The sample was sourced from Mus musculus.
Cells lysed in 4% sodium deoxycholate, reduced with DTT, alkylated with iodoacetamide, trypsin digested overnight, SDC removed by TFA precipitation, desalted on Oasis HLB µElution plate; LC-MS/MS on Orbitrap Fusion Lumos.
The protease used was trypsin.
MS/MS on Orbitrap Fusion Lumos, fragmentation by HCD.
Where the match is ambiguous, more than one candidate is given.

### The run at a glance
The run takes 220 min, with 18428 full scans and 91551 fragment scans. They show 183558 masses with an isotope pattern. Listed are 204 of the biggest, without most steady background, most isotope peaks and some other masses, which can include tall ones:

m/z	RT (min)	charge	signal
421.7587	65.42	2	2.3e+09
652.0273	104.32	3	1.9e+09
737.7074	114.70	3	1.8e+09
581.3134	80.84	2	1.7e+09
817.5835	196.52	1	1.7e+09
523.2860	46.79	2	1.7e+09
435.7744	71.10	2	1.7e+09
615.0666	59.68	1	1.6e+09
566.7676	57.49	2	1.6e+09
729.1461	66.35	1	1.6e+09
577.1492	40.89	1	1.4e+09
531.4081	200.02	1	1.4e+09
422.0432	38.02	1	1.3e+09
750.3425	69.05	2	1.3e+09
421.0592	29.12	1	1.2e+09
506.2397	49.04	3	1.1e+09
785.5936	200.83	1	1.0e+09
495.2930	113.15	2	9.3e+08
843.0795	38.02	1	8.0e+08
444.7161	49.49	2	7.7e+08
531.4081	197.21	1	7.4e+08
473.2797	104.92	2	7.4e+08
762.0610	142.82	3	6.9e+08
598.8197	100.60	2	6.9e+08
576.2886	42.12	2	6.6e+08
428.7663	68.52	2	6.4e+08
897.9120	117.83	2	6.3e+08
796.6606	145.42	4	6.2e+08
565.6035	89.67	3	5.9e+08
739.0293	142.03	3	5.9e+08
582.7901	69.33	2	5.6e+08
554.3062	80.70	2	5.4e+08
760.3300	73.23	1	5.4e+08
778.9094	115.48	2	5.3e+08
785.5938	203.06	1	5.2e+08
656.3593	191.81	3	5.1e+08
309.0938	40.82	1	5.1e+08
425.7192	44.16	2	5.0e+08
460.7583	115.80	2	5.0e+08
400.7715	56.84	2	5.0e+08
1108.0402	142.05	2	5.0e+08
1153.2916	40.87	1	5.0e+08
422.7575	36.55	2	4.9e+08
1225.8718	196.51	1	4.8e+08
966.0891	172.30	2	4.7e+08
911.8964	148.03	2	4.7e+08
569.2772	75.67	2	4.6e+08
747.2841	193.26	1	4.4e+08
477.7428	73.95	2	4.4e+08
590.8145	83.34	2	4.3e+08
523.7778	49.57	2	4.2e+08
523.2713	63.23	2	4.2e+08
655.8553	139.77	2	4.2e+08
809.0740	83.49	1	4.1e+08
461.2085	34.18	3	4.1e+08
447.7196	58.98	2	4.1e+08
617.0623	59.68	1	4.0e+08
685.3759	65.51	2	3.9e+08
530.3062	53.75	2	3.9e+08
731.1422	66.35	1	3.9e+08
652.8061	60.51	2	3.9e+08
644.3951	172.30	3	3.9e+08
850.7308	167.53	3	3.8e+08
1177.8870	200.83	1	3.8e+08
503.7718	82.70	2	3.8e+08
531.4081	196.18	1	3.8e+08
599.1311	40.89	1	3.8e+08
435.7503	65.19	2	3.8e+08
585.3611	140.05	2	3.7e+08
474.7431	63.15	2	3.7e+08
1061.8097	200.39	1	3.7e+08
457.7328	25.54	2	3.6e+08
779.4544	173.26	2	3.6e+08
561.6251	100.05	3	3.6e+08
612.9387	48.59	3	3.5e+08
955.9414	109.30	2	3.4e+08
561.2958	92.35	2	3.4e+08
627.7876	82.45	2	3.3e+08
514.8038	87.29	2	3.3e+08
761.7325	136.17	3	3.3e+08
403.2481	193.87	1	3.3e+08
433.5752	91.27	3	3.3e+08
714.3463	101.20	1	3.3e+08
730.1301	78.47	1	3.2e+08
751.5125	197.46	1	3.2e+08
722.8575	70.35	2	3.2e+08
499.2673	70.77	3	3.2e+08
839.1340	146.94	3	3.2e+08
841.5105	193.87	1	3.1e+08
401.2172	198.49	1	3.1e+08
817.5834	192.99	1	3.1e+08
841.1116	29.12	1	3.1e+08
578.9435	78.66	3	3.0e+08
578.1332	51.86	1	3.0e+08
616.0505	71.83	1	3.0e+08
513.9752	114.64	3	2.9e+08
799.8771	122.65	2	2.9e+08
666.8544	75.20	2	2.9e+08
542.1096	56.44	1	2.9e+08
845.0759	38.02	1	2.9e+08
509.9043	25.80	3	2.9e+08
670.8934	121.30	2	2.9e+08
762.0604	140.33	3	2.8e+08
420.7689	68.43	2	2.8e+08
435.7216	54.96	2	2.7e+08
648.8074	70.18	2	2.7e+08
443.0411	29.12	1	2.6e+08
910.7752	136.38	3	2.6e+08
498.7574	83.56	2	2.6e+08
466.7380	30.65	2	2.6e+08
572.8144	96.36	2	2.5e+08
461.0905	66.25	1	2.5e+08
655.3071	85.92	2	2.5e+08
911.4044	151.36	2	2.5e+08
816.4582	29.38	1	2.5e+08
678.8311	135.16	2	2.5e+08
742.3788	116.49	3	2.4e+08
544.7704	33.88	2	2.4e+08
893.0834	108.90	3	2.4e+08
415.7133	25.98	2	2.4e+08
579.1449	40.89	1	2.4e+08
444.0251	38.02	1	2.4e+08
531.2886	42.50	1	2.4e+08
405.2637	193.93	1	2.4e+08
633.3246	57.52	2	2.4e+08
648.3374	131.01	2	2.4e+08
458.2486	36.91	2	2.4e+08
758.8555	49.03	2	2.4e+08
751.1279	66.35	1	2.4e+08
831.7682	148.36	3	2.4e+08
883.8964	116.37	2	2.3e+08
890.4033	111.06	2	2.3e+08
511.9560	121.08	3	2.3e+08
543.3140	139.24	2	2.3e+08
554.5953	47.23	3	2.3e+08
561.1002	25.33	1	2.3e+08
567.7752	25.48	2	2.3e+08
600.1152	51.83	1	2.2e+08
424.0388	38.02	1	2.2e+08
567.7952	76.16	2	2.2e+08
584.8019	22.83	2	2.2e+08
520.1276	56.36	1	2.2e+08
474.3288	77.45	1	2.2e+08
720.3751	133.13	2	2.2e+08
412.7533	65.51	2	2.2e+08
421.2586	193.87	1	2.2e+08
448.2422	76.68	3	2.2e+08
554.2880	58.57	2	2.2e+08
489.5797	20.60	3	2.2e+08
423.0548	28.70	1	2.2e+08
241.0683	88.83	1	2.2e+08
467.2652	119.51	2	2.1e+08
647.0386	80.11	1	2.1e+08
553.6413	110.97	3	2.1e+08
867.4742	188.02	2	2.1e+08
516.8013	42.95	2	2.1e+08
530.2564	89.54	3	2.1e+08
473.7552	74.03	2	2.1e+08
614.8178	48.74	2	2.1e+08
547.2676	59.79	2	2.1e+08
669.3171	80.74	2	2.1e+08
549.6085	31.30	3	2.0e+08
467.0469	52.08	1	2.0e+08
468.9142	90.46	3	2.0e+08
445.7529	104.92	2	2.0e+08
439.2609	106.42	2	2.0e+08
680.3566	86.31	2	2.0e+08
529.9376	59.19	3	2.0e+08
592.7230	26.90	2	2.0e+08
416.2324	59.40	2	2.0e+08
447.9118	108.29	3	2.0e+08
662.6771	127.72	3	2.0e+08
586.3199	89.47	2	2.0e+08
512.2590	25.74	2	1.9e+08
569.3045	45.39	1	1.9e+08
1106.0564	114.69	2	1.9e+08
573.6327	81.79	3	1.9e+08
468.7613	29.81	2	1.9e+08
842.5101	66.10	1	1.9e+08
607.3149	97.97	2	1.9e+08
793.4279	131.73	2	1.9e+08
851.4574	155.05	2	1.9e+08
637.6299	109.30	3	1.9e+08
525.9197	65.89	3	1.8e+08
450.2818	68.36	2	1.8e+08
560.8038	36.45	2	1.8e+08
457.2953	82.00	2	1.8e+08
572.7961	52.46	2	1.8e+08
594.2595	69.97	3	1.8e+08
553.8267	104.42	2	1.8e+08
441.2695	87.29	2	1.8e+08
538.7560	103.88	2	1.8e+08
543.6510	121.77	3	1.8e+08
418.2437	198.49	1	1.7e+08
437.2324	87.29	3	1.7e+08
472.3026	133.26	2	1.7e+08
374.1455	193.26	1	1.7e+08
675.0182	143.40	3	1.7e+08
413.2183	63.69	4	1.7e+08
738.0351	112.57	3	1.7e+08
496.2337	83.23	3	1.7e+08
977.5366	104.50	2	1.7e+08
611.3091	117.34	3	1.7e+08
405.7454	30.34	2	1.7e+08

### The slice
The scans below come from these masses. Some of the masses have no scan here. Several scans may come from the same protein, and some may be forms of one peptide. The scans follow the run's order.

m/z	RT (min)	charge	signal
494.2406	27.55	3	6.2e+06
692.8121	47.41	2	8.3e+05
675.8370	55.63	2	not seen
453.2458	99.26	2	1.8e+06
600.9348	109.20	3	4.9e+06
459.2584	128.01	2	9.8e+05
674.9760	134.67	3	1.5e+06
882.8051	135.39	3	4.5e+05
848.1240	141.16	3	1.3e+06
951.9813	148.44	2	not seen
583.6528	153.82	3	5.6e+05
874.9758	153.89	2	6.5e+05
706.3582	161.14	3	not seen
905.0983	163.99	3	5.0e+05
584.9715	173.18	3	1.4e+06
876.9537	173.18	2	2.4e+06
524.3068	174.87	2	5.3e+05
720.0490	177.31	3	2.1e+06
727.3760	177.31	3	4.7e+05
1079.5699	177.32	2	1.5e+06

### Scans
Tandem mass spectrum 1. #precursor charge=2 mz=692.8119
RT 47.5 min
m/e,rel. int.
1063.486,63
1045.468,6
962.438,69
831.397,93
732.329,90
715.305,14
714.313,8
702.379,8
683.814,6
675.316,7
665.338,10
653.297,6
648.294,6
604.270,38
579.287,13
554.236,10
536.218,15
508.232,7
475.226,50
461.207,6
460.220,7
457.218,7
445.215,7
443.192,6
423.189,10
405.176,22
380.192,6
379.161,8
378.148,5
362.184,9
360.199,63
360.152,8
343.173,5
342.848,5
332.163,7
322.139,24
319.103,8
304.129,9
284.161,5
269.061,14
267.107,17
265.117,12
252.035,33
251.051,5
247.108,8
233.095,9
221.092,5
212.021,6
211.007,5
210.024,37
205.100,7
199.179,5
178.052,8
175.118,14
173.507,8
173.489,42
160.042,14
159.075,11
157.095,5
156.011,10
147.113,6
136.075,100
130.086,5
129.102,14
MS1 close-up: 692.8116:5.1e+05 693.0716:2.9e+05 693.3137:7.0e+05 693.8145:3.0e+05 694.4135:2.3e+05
Ion assignments: 175.118 (y1); 360.199 (y3); 475.226 (y4); 604.270 (y5); 732.329 (y6); 831.397 (y7); 962.438 (y8); 1063.486 (y9); 159.075 (b2); 322.139 (b3); 423.189 (b4); 554.236 (b5); 653.297 (b6); 343.173 (y3-NH3); 457.218 (y4-H2O); 714.313 (y6-H2O); 715.305 (y6-NH3); 1045.468 (y9-H2O); 304.129 (b3-H2O); 405.176 (b4-H2O); 536.218 (b5-H2O); 683.814 (parent-H2O^2+); 205.100 (int TM-CO); 221.092 (int GY); 233.095 (int TM); 247.108 (int YT-H2O); 265.117 (int YT); 332.163 (int TMV); 460.220 (int TMVQ); 136.075 (imm. Y)
Peptide candidates:
1. TGYTMVQEN(+0.98)GQR (confident)
From: RNA-binding protein 47 (Rbm47, Q91WT8)

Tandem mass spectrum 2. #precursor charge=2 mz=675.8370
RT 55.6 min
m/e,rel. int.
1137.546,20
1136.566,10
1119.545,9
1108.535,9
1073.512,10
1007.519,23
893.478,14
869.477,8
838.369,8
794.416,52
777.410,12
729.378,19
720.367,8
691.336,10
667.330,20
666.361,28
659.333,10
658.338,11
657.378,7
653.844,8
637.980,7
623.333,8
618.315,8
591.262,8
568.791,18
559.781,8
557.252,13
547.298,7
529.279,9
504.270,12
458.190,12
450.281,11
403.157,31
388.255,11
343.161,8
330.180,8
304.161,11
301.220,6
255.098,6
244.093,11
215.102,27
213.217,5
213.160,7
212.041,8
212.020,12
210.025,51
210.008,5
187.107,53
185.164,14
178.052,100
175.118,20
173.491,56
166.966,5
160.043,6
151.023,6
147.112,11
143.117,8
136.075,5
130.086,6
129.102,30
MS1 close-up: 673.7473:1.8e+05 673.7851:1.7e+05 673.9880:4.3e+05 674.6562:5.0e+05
Ion assignments: 175.118 (y1); 450.281 (y3); 666.361 (y5); 794.416 (y6); 893.478 (y7); 1007.519 (y8); 504.270 (y8^2+); 1136.566 (y9); 568.791 (y9^2+); 618.315 (y10^2+); 215.102 (b2); 458.190 (b4); 557.252 (b5); 1119.545 (y9-NH3); 559.781 (y9-H2O^2+); 187.107 (a2); 667.330 (parent-NH3^2+); 343.161 (int VEN)
Peptide candidates:
1. DVENVQSEFKR (confident)
From: Tripartite motif-containing 12C (Trim12c, D3Z3L3)

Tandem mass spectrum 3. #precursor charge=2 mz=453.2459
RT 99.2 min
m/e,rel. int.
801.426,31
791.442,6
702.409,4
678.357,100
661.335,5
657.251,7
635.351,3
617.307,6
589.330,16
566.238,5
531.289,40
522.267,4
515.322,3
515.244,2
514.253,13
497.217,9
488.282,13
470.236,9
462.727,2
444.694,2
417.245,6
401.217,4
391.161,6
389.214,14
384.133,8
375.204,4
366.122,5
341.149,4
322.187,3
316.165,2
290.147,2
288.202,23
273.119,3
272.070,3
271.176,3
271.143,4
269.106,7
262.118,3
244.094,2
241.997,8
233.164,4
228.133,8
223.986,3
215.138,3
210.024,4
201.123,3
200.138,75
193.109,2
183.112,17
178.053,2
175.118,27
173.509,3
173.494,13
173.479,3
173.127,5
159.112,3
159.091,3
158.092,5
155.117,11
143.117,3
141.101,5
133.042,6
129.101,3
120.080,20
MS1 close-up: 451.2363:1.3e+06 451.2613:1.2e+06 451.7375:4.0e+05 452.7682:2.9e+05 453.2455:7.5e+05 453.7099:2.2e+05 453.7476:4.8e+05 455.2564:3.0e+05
Ion assignments: 175.118 (y1); 288.202 (y2); 417.245 (y3); 531.289 (y4); 678.357 (y5); 791.442 (y6); 228.133 (b2); 375.204 (b3); 158.092 (y1-NH3); 271.176 (y2-NH3); 514.253 (y4-NH3); 661.335 (y5-NH3); 200.138 (a2); 244.094 (int NE); 262.118 (int FN); 391.161 (int FNE); 120.080 (imm. F)
Peptide candidates:
1. NLFNELR (confident)
From: Transmembrane protein 33 (Tmem33, Q9CR67)

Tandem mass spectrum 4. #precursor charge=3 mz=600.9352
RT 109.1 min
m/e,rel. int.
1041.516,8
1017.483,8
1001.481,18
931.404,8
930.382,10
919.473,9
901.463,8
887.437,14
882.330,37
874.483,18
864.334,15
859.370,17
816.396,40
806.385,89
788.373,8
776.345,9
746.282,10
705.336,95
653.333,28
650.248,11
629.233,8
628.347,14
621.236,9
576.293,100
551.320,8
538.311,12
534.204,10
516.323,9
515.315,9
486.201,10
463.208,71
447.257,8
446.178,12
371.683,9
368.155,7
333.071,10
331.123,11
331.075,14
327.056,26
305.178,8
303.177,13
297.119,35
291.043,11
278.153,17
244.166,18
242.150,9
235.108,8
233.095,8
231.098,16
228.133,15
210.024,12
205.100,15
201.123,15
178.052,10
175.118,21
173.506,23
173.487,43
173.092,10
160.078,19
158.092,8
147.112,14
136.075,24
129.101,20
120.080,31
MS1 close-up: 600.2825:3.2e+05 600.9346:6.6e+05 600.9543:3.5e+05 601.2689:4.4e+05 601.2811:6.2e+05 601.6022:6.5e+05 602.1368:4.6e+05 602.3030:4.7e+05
Ion assignments: none made
Peptide candidates: unidentified

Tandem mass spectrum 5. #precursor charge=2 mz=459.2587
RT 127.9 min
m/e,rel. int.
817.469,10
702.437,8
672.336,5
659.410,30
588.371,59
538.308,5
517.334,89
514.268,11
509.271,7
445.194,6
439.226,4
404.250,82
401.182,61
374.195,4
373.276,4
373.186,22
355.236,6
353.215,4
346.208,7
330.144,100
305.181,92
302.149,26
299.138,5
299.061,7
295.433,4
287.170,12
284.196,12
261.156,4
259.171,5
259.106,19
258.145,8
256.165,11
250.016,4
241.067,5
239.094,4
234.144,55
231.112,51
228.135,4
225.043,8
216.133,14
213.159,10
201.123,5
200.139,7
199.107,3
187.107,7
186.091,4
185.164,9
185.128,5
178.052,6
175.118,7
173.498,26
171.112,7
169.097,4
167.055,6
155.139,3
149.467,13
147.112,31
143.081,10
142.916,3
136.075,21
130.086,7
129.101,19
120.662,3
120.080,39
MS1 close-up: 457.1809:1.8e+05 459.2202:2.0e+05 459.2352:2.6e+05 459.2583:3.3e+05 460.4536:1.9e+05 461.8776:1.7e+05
Ion assignments: 147.112 (y1); 234.144 (y2); 305.181 (y3); 404.250 (y4); 517.334 (y5); 259.171 (y5^2+); 588.371 (y6); 659.410 (y7); 259.106 (b2); 330.144 (b3); 401.182 (b4); 514.268 (b5); 129.101 (y1-H2O); 130.086 (y1-NH3); 216.133 (y2-H2O); 287.170 (y3-H2O); 231.112 (a2); 302.149 (a3); 373.186 (a4); 143.081 (int AA); 171.112 (int VA); 185.128 (int AL); 185.164 (int LV-CO); 213.159 (int LV); 256.165 (int AAL); 258.145 (int VAS); 284.196 (int ALV); 355.236 (int AALV); 120.080 (imm. F)
Peptide candidates:
1. (-17.03)-QFAALVASK (confident)
From: 26S proteasome non-ATPase regulatory subunit 1 (Psmd1, Q3TXS7)

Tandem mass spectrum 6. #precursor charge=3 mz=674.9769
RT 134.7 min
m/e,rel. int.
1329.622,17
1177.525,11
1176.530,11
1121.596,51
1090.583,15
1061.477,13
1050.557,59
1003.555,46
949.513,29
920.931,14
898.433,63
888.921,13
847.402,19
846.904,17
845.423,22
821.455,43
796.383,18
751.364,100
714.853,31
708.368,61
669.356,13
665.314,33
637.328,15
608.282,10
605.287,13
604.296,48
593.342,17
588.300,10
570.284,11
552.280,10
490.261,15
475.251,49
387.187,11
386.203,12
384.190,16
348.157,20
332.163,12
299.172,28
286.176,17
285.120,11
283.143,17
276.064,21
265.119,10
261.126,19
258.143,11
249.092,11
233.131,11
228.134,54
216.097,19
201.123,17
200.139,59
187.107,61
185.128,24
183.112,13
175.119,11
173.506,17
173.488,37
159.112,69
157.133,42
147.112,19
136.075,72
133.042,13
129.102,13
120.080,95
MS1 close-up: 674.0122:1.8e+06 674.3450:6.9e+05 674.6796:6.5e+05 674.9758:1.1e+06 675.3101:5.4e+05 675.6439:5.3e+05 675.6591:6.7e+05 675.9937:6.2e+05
Ion assignments: 147.112 (y1); 475.251 (y4); 604.296 (y5); 751.364 (y6); 898.433 (y7); 1176.530 (y9); 187.107 (b2); 286.176 (b3); 588.300 (b6); 847.402 (b8); 129.102 (y1-H2O); 258.143 (y2-H2O); 386.203 (y3-H2O); 387.187 (y3-NH3); 570.284 (b6-H2O); 669.356 (b7-H2O); 159.112 (a2); 216.097 (int SQ); 276.064 (int C(+57.02)D); 348.157 (int FEA); 120.080 (imm. F); 133.042 (imm. C(cam)); 136.075 (imm. Y); 1177.525 (y9 isotope)
Peptide candidates:
1. SVVSQSVC(+57.02)DYFFEAQEK (confident)
From: AP-3 complex subunit mu-1 (Ap3m1, Q9JKC8)
Likely also present: NLATQLDSAFIR, charge 2, m/z 674.86; its peaks: 175.119 (y1); 228.134 (b2); 299.172 (b3); 593.342 (y5); 708.368 (y6); 821.455 (y7); 949.513 (y8); 1050.557 (y9); 1121.596 (y10)

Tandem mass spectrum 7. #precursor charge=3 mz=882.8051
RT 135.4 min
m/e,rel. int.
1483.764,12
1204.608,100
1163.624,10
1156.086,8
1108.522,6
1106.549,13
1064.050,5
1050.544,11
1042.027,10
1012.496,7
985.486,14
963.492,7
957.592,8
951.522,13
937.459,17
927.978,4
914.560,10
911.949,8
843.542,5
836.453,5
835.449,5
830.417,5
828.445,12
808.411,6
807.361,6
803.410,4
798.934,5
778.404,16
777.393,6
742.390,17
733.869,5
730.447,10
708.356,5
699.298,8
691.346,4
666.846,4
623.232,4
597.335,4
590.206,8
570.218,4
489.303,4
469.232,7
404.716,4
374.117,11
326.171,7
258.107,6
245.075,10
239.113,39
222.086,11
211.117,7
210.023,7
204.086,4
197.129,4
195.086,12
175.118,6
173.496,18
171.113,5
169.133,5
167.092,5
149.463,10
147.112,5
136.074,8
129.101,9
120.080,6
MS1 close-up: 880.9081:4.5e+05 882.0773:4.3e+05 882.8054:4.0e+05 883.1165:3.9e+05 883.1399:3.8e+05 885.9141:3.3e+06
Ion assignments: 147.112 (y1); 489.303 (y4); 730.447 (y6); 843.542 (y7); 914.560 (y8); 1483.764 (y13); 742.390 (y13^2+); 798.934 (y14^2+); 808.411 (b8); 404.716 (b8^2+); 937.459 (b9); 469.232 (b9^2+); 1050.544 (b10); 1163.624 (b11); 129.101 (y1-H2O); 733.869 (y13-NH3^2+); 326.171 (b3-NH3)
Peptide candidates:
1. DVKPAPAEELLPDDNQAIQLQTLK (probable)
From: Ras-responsive element-binding protein 1 (Rreb1, Q3UH06)

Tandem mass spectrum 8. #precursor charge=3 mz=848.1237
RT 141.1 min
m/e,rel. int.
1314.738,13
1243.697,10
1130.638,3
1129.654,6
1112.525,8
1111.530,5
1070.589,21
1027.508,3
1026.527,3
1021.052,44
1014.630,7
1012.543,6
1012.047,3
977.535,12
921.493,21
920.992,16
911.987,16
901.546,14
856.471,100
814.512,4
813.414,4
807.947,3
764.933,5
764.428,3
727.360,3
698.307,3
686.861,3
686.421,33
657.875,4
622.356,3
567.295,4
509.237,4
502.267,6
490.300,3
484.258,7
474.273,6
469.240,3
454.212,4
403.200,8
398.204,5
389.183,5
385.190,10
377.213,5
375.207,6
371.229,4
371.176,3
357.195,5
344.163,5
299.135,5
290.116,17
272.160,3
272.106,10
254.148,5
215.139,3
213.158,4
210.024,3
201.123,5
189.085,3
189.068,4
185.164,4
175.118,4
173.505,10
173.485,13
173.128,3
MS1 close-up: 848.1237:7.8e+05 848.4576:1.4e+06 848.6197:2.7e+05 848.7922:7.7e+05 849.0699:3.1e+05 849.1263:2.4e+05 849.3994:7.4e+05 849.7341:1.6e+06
Ion assignments: 175.118 (y1); 377.213 (y3); 490.300 (y4); 686.421 (y6); 814.512 (y7); 901.546 (y8); 1014.630 (y9); 1129.654 (y10); 1243.697 (y11); 622.356 (y11^2+); 1314.738 (y12); 657.875 (y12^2+); 764.428 (y14^2+); 807.947 (y15^2+); 856.471 (y16^2+); 920.992 (y17^2+); 977.535 (y18^2+); 1021.052 (y19^2+); 1070.589 (y20^2+); 189.068 (b2); 290.116 (b3); 403.200 (b4); 502.267 (b5); 911.987 (y17-H2O^2+); 1012.047 (y19-H2O^2+); 1012.543 (y19-NH3^2+); 272.106 (b3-H2O); 385.190 (b4-H2O); 484.258 (b5-H2O); 813.414 (b8-H2O); 1111.530 (b11-H2O); 1112.525 (b11-NH3); 375.207 (a4); 474.273 (a5); 173.128 (int SL-CO); 185.164 (int LV-CO); 201.123 (int SL); 213.158 (int LV); 215.139 (int TL); 254.148 (int GTL-H2O); 272.160 (int GTL); 299.135 (int PSN); 371.229 (int GTLV); 398.204 (int PSNV); 469.240 (int PSNVA); 764.933 (y14^2+ isotope); 921.493 (y17^2+ isotope)
Peptide candidates:
1. MGTLVSLEPSNVANDISKPVLTTR (confident)
From: Proteasome assembly chaperone 3 (Psmg3, Q9CZH3)

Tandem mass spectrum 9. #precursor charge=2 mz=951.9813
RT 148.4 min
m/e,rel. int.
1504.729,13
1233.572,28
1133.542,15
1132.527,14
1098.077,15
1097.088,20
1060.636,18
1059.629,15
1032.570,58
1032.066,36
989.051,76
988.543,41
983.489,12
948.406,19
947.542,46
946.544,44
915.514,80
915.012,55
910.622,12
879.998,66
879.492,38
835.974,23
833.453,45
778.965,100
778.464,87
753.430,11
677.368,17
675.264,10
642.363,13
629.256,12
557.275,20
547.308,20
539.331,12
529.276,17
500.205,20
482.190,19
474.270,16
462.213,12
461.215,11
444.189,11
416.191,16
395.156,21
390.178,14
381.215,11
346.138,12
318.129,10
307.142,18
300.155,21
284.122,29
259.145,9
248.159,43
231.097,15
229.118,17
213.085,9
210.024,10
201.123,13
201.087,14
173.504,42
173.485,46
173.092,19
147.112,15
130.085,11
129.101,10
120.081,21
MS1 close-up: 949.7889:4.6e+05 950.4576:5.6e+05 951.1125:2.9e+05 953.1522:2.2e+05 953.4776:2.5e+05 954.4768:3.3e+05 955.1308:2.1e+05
Ion assignments: 147.112 (y1); 948.406 (y7); 1132.527 (y9); 1233.572 (y10); 1504.729 (y13); 229.118 (b2); 300.155 (b3); 129.101 (y1-H2O); 130.085 (y1-NH3); 381.215 (b4-H2O); 201.123 (a2)
Peptide candidates:
1. EVAVSALTALC(+57.02)SEYYVK (probable)
From: Tubulin-specific chaperone D (Tbcd, Q8BYA0)

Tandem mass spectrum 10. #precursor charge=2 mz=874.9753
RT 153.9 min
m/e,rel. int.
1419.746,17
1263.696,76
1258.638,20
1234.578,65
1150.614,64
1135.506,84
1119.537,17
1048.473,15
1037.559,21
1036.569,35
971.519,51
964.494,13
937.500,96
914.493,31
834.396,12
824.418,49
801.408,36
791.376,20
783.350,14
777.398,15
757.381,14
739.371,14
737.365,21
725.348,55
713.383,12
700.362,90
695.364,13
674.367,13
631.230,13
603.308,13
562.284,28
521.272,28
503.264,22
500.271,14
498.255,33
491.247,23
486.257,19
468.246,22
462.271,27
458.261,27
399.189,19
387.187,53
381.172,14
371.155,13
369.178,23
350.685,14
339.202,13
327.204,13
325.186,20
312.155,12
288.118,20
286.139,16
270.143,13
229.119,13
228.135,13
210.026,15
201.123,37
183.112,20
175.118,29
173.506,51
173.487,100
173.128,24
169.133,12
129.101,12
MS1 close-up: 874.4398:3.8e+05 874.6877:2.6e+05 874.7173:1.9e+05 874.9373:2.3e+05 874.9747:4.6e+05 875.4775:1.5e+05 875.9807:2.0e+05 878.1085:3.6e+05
Ion assignments: 491.247 (y5); 562.284 (y6); 725.348 (y7); 824.418 (y8); 937.500 (y9); 1036.569 (y10); 1150.614 (y11); 1263.696 (y12); 201.123 (b2); 387.187 (b4); 486.257 (b5); 713.383 (b7); 129.101 (y1-H2O); 183.112 (b2-H2O); 312.155 (b3-H2O); 369.178 (b4-H2O); 468.246 (b5-H2O); 173.128 (a2); 458.261 (a5); 286.139 (int EGV); 288.118 (int TEG); 327.204 (int VLN)
Peptide candidates:
1. VTEGVLNVIVYASAADK (confident)
From: RNA-binding protein 47 (Rbm47, Q91WT8)

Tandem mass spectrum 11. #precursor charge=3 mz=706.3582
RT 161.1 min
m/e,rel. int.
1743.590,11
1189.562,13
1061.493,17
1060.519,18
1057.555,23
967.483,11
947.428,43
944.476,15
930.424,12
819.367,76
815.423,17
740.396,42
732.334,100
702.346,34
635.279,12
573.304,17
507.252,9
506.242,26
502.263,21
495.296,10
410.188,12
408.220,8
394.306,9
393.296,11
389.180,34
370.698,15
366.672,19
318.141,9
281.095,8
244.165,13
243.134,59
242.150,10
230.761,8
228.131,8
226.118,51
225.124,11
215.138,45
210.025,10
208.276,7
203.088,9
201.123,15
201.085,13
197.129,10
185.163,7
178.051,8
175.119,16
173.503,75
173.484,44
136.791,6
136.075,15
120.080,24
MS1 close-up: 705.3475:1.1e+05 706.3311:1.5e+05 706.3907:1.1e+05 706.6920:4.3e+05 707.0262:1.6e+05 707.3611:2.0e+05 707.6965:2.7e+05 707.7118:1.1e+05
Ion assignments: 175.119 (y1); 506.242 (y4); 635.279 (y5); 318.141 (y5^2+); 732.334 (y6); 366.672 (y6^2+); 819.367 (y7); 410.188 (y7^2+); 947.428 (y8); 1060.519 (y9); 1189.562 (y10); 243.134 (b2); 1057.555 (b9); 225.124 (b2-H2O); 215.138 (a2); 226.118 (int PQ); 242.150 (int LQ); 389.180 (int PQY); 502.263 (int IPQY); 573.304 (int PQYLA); 702.346 (int PQYLAE); 136.075 (imm. Y)
Peptide candidates:
1. ELIPQYLAELQSPEEMAR (confident)
From: Tubulin-specific chaperone D (Tbcd, Q8BYA0)

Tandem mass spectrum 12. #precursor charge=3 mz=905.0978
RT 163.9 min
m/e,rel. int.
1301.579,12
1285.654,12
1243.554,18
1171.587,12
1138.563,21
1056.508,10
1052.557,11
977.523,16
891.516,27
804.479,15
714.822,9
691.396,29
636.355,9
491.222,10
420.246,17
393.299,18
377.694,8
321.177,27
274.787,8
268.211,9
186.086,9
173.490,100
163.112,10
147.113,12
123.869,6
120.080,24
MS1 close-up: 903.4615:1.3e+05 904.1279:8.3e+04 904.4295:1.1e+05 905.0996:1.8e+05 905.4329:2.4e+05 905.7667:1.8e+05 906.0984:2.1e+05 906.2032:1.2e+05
Ion assignments: 147.113 (y1); 321.177 (y3); 420.246 (y4); 691.396 (y7); 804.479 (y8); 891.516 (y9); 1138.563 (y11); 1285.654 (y12); 1056.508 (y19^2+); 1243.554 (b11); 714.822 (b13^2+); 186.086 (int GQ); 120.080 (imm. F)
Peptide candidates:
1. SSAQLDEHDFLGQFSC(+57.02)SLGTIVSSK (probable)
From: Copine-2 (Cpne2, P59108)

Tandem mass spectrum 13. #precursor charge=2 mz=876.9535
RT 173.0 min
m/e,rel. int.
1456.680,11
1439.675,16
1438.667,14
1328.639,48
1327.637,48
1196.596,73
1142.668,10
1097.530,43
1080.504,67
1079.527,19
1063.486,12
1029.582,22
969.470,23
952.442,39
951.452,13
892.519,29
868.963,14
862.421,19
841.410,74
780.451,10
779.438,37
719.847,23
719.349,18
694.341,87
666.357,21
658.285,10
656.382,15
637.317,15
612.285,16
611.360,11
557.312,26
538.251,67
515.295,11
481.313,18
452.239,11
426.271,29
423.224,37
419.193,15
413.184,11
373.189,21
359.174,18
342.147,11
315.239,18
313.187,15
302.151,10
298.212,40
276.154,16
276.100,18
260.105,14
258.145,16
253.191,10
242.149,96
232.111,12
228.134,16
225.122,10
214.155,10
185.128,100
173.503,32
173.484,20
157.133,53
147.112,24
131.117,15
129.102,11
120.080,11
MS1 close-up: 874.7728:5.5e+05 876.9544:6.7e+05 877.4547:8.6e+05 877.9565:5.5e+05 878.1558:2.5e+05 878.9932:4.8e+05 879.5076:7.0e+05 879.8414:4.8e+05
Ion assignments: 147.112 (y1); 276.154 (y2); 423.224 (y3); 538.251 (y4); 637.317 (y5); 694.341 (y6); 841.410 (y7); 969.470 (y8); 1097.530 (y9); 1196.596 (y10); 1327.637 (y11); 185.128 (b2); 298.212 (b3); 426.271 (b4); 557.312 (b5); 656.382 (b6); 129.102 (y1-H2O); 258.145 (y2-H2O); 951.452 (y8-H2O); 952.442 (y8-NH3); 1080.504 (y9-NH3); 1438.667 (y12-NH3); 719.349 (y12-H2O^2+); 157.133 (a2); 214.155 (int LQ-CO); 228.134 (int VQ); 232.111 (int QM-CO); 242.149 (int LQ); 260.105 (int QM); 359.174 (int QMV); 373.189 (int LQM); 419.193 (int FGVD); 120.080 (imm. F); 719.847 (y12-H2O^2+ isotope); 1328.639 (y11 isotope); 1439.675 (y12-NH3 isotope)
Peptide candidates:
1. ALLQMVQQFGVDFEK (confident)
From: Dynamin-2 (Dnm2, P39054)

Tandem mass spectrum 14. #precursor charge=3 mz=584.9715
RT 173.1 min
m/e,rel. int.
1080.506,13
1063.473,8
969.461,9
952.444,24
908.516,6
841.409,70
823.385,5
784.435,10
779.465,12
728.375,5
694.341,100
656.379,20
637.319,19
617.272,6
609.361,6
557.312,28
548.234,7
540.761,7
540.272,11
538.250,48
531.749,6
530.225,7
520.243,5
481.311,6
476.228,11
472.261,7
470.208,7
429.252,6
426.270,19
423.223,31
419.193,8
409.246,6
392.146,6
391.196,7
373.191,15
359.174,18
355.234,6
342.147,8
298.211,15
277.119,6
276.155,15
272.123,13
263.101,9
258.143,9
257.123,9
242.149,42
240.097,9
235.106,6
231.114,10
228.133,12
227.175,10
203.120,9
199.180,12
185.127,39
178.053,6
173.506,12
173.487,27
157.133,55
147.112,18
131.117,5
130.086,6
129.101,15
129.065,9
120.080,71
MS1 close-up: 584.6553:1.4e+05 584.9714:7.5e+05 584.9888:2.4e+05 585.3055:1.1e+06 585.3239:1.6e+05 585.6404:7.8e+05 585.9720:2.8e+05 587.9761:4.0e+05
The same neutral mass as scan 13, in a different charge state and at about the same time. Shared peaks include scan 13's y1, y2, y3, y4, y5, y6, y7 and y8.
Ion assignments: 147.112 (y1); 276.155 (y2); 423.223 (y3); 538.250 (y4); 637.319 (y5); 694.341 (y6); 841.409 (y7); 969.461 (y8); 185.127 (b2); 298.211 (b3); 426.270 (b4); 557.312 (b5); 656.379 (b6); 784.435 (b7); 129.101 (y1-H2O); 130.086 (y1-NH3); 258.143 (y2-H2O); 520.243 (y4-H2O); 952.444 (y8-NH3); 476.228 (y8-H2O^2+); 1080.506 (y9-NH3); 409.246 (b4-NH3); 157.133 (a2); 199.180 (int LL-CO); 203.120 (int MV-CO); 227.175 (int LL); 228.133 (int VQ); 231.114 (int MV); 235.106 (int DF-CO); 242.149 (int LQ); 257.123 (int QQ); 263.101 (int DF); 272.123 (int GVD); 277.119 (int FE); 355.234 (int LLQ); 359.174 (int QMV); 373.191 (int LQM); 392.146 (int DFE); 419.193 (int FGVD); 472.261 (int LQMV); 120.080 (imm. F)
Peptide candidates:
1. ALLQMVQQFGVDFEK (confident)
From: Dynamin-2 (Dnm2, P39054)

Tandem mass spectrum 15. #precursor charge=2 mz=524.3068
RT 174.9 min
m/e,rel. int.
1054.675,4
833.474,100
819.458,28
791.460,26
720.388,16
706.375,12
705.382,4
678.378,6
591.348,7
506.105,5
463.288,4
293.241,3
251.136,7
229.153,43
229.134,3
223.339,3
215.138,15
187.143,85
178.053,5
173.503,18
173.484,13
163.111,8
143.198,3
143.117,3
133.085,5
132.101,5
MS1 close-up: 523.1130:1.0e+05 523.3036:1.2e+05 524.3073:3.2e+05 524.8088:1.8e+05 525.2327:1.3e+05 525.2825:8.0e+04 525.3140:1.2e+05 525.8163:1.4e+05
Ion assignments: none made
Peptide candidates: not identified

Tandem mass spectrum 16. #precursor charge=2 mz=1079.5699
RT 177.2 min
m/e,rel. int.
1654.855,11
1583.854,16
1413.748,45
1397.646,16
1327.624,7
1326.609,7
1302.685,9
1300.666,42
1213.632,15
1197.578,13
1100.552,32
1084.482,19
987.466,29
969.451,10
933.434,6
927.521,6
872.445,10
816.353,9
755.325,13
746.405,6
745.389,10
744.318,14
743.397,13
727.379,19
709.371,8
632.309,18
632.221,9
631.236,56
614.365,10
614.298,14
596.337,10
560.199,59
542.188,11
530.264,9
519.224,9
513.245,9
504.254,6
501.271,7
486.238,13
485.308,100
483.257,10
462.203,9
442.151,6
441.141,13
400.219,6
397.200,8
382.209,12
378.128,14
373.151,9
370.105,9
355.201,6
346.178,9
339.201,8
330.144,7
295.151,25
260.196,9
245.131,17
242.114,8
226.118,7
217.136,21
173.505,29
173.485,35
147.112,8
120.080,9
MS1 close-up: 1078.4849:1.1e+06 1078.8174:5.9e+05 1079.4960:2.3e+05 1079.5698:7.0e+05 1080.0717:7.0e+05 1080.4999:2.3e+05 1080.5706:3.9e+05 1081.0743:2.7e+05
Ion assignments: 147.112 (y1); 260.196 (y2); 485.308 (y4); 743.397 (y6); 872.445 (y7); 987.466 (y8); 1100.552 (y9); 1213.632 (y10); 1300.666 (y11); 1413.748 (y12); 1583.854 (y14); 245.131 (b2); 346.178 (b3); 504.254 (b5); 632.309 (b7); 745.389 (b8); 596.337 (y5-H2O); 969.451 (y8-H2O); 486.238 (b5-H2O); 614.298 (b7-H2O); 727.379 (b8-H2O); 217.136 (a2); 226.118 (int PQ); 339.201 (int PQL)
Peptide candidates:
1. MITSAAGIISLLDEEEPQLK (confident)
From: 26S proteasome non-ATPase regulatory subunit 1 (Psmd1, Q3TXS7)

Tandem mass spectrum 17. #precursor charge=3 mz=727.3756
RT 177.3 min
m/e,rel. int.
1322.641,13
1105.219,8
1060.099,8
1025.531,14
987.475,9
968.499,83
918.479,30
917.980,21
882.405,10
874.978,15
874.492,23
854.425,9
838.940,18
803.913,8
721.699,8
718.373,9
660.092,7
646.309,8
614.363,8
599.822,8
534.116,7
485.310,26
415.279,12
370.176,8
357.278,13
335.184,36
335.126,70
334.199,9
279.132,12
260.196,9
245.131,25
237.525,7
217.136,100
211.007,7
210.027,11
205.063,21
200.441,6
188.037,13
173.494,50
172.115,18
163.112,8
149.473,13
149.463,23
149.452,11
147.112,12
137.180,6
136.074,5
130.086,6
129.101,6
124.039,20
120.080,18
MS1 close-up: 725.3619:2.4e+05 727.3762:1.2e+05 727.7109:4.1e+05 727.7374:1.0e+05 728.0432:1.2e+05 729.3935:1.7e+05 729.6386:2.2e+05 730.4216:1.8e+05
Ion assignments: 147.112 (y1); 260.196 (y2); 485.310 (y4); 1322.641 (y11); 718.373 (y12^2+); 838.940 (y15^2+); 917.980 (y17^2+); 968.499 (y18^2+); 245.131 (b2); 129.101 (y1-H2O); 130.086 (y1-NH3); 854.425 (y7-H2O); 217.136 (a2); 721.699 (parent-NH3^3+); 918.479 (y17^2+ isotope)
Peptide candidates:
1. MITSAAGIISLLDEEEPQLK with a sodium ion in place of a proton (+21.982 Da); the site is not settled (possible)
From: 26S proteasome non-ATPase regulatory subunit 1 (Psmd1, Q3TXS7), if the peptide is right

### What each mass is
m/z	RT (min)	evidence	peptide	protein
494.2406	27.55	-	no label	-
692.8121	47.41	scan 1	TGYTMVQEN(+0.98)GQR	Rbm47
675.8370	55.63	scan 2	DVENVQSEFKR	Trim12c
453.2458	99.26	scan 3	NLFNELR	Tmem33
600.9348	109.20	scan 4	no label	-
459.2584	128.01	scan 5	(-17.03)-QFAALVASK	Psmd1
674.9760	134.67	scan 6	SVVSQSVC(+57.02)DYFFEAQEK	Ap3m1
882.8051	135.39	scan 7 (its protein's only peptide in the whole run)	DVKPAPAEELLPDDNQAIQLQTLK	Rreb1 (rests on one peptide)
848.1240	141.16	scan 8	MGTLVSLEPSNVANDISKPVLTTR	Psmg3
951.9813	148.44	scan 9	EVAVSALTALC(+57.02)SEYYVK	Tbcd
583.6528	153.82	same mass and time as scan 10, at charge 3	VTEGVLNVIVYASAADK	Rbm47
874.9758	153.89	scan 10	VTEGVLNVIVYASAADK	Rbm47
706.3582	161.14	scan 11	ELIPQYLAELQSPEEMAR	Tbcd
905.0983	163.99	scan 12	SSAQLDEHDFLGQFSC(+57.02)SLGTIVSSK	Cpne2
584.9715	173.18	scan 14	ALLQMVQQFGVDFEK	Dnm2
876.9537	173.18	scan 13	ALLQMVQQFGVDFEK	Dnm2
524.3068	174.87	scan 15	no label	-
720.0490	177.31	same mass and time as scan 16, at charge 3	MITSAAGIISLLDEEEPQLK	Psmd1
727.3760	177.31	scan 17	MITSAAGIISLLDEEEPQLK + a sodium ion in place of a proton (+21.982 Da) (site open) (only a guess)	Psmd1, if the peptide is right
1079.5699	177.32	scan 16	MITSAAGIISLLDEEEPQLK	Psmd1

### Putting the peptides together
- Scans 1 and 10: 2 peptides of RNA-binding protein 47 (Rbm47, Q91WT8). These scans cover residues 42-53 and 174-190 of its 590 residues.
- Scans 5 and 16: 2 peptides of 26S proteasome non-ATPase regulatory subunit 1 (Psmd1, Q3TXS7). These scans cover residues 1-20 and 58-66 of its 953 residues. Scan 17 may belong here too.
- Scans 9 and 11: 2 peptides of Tubulin-specific chaperone D (Tbcd, Q8BYA0). These scans cover residues 729-745 and 757-774 of its 1196 residues.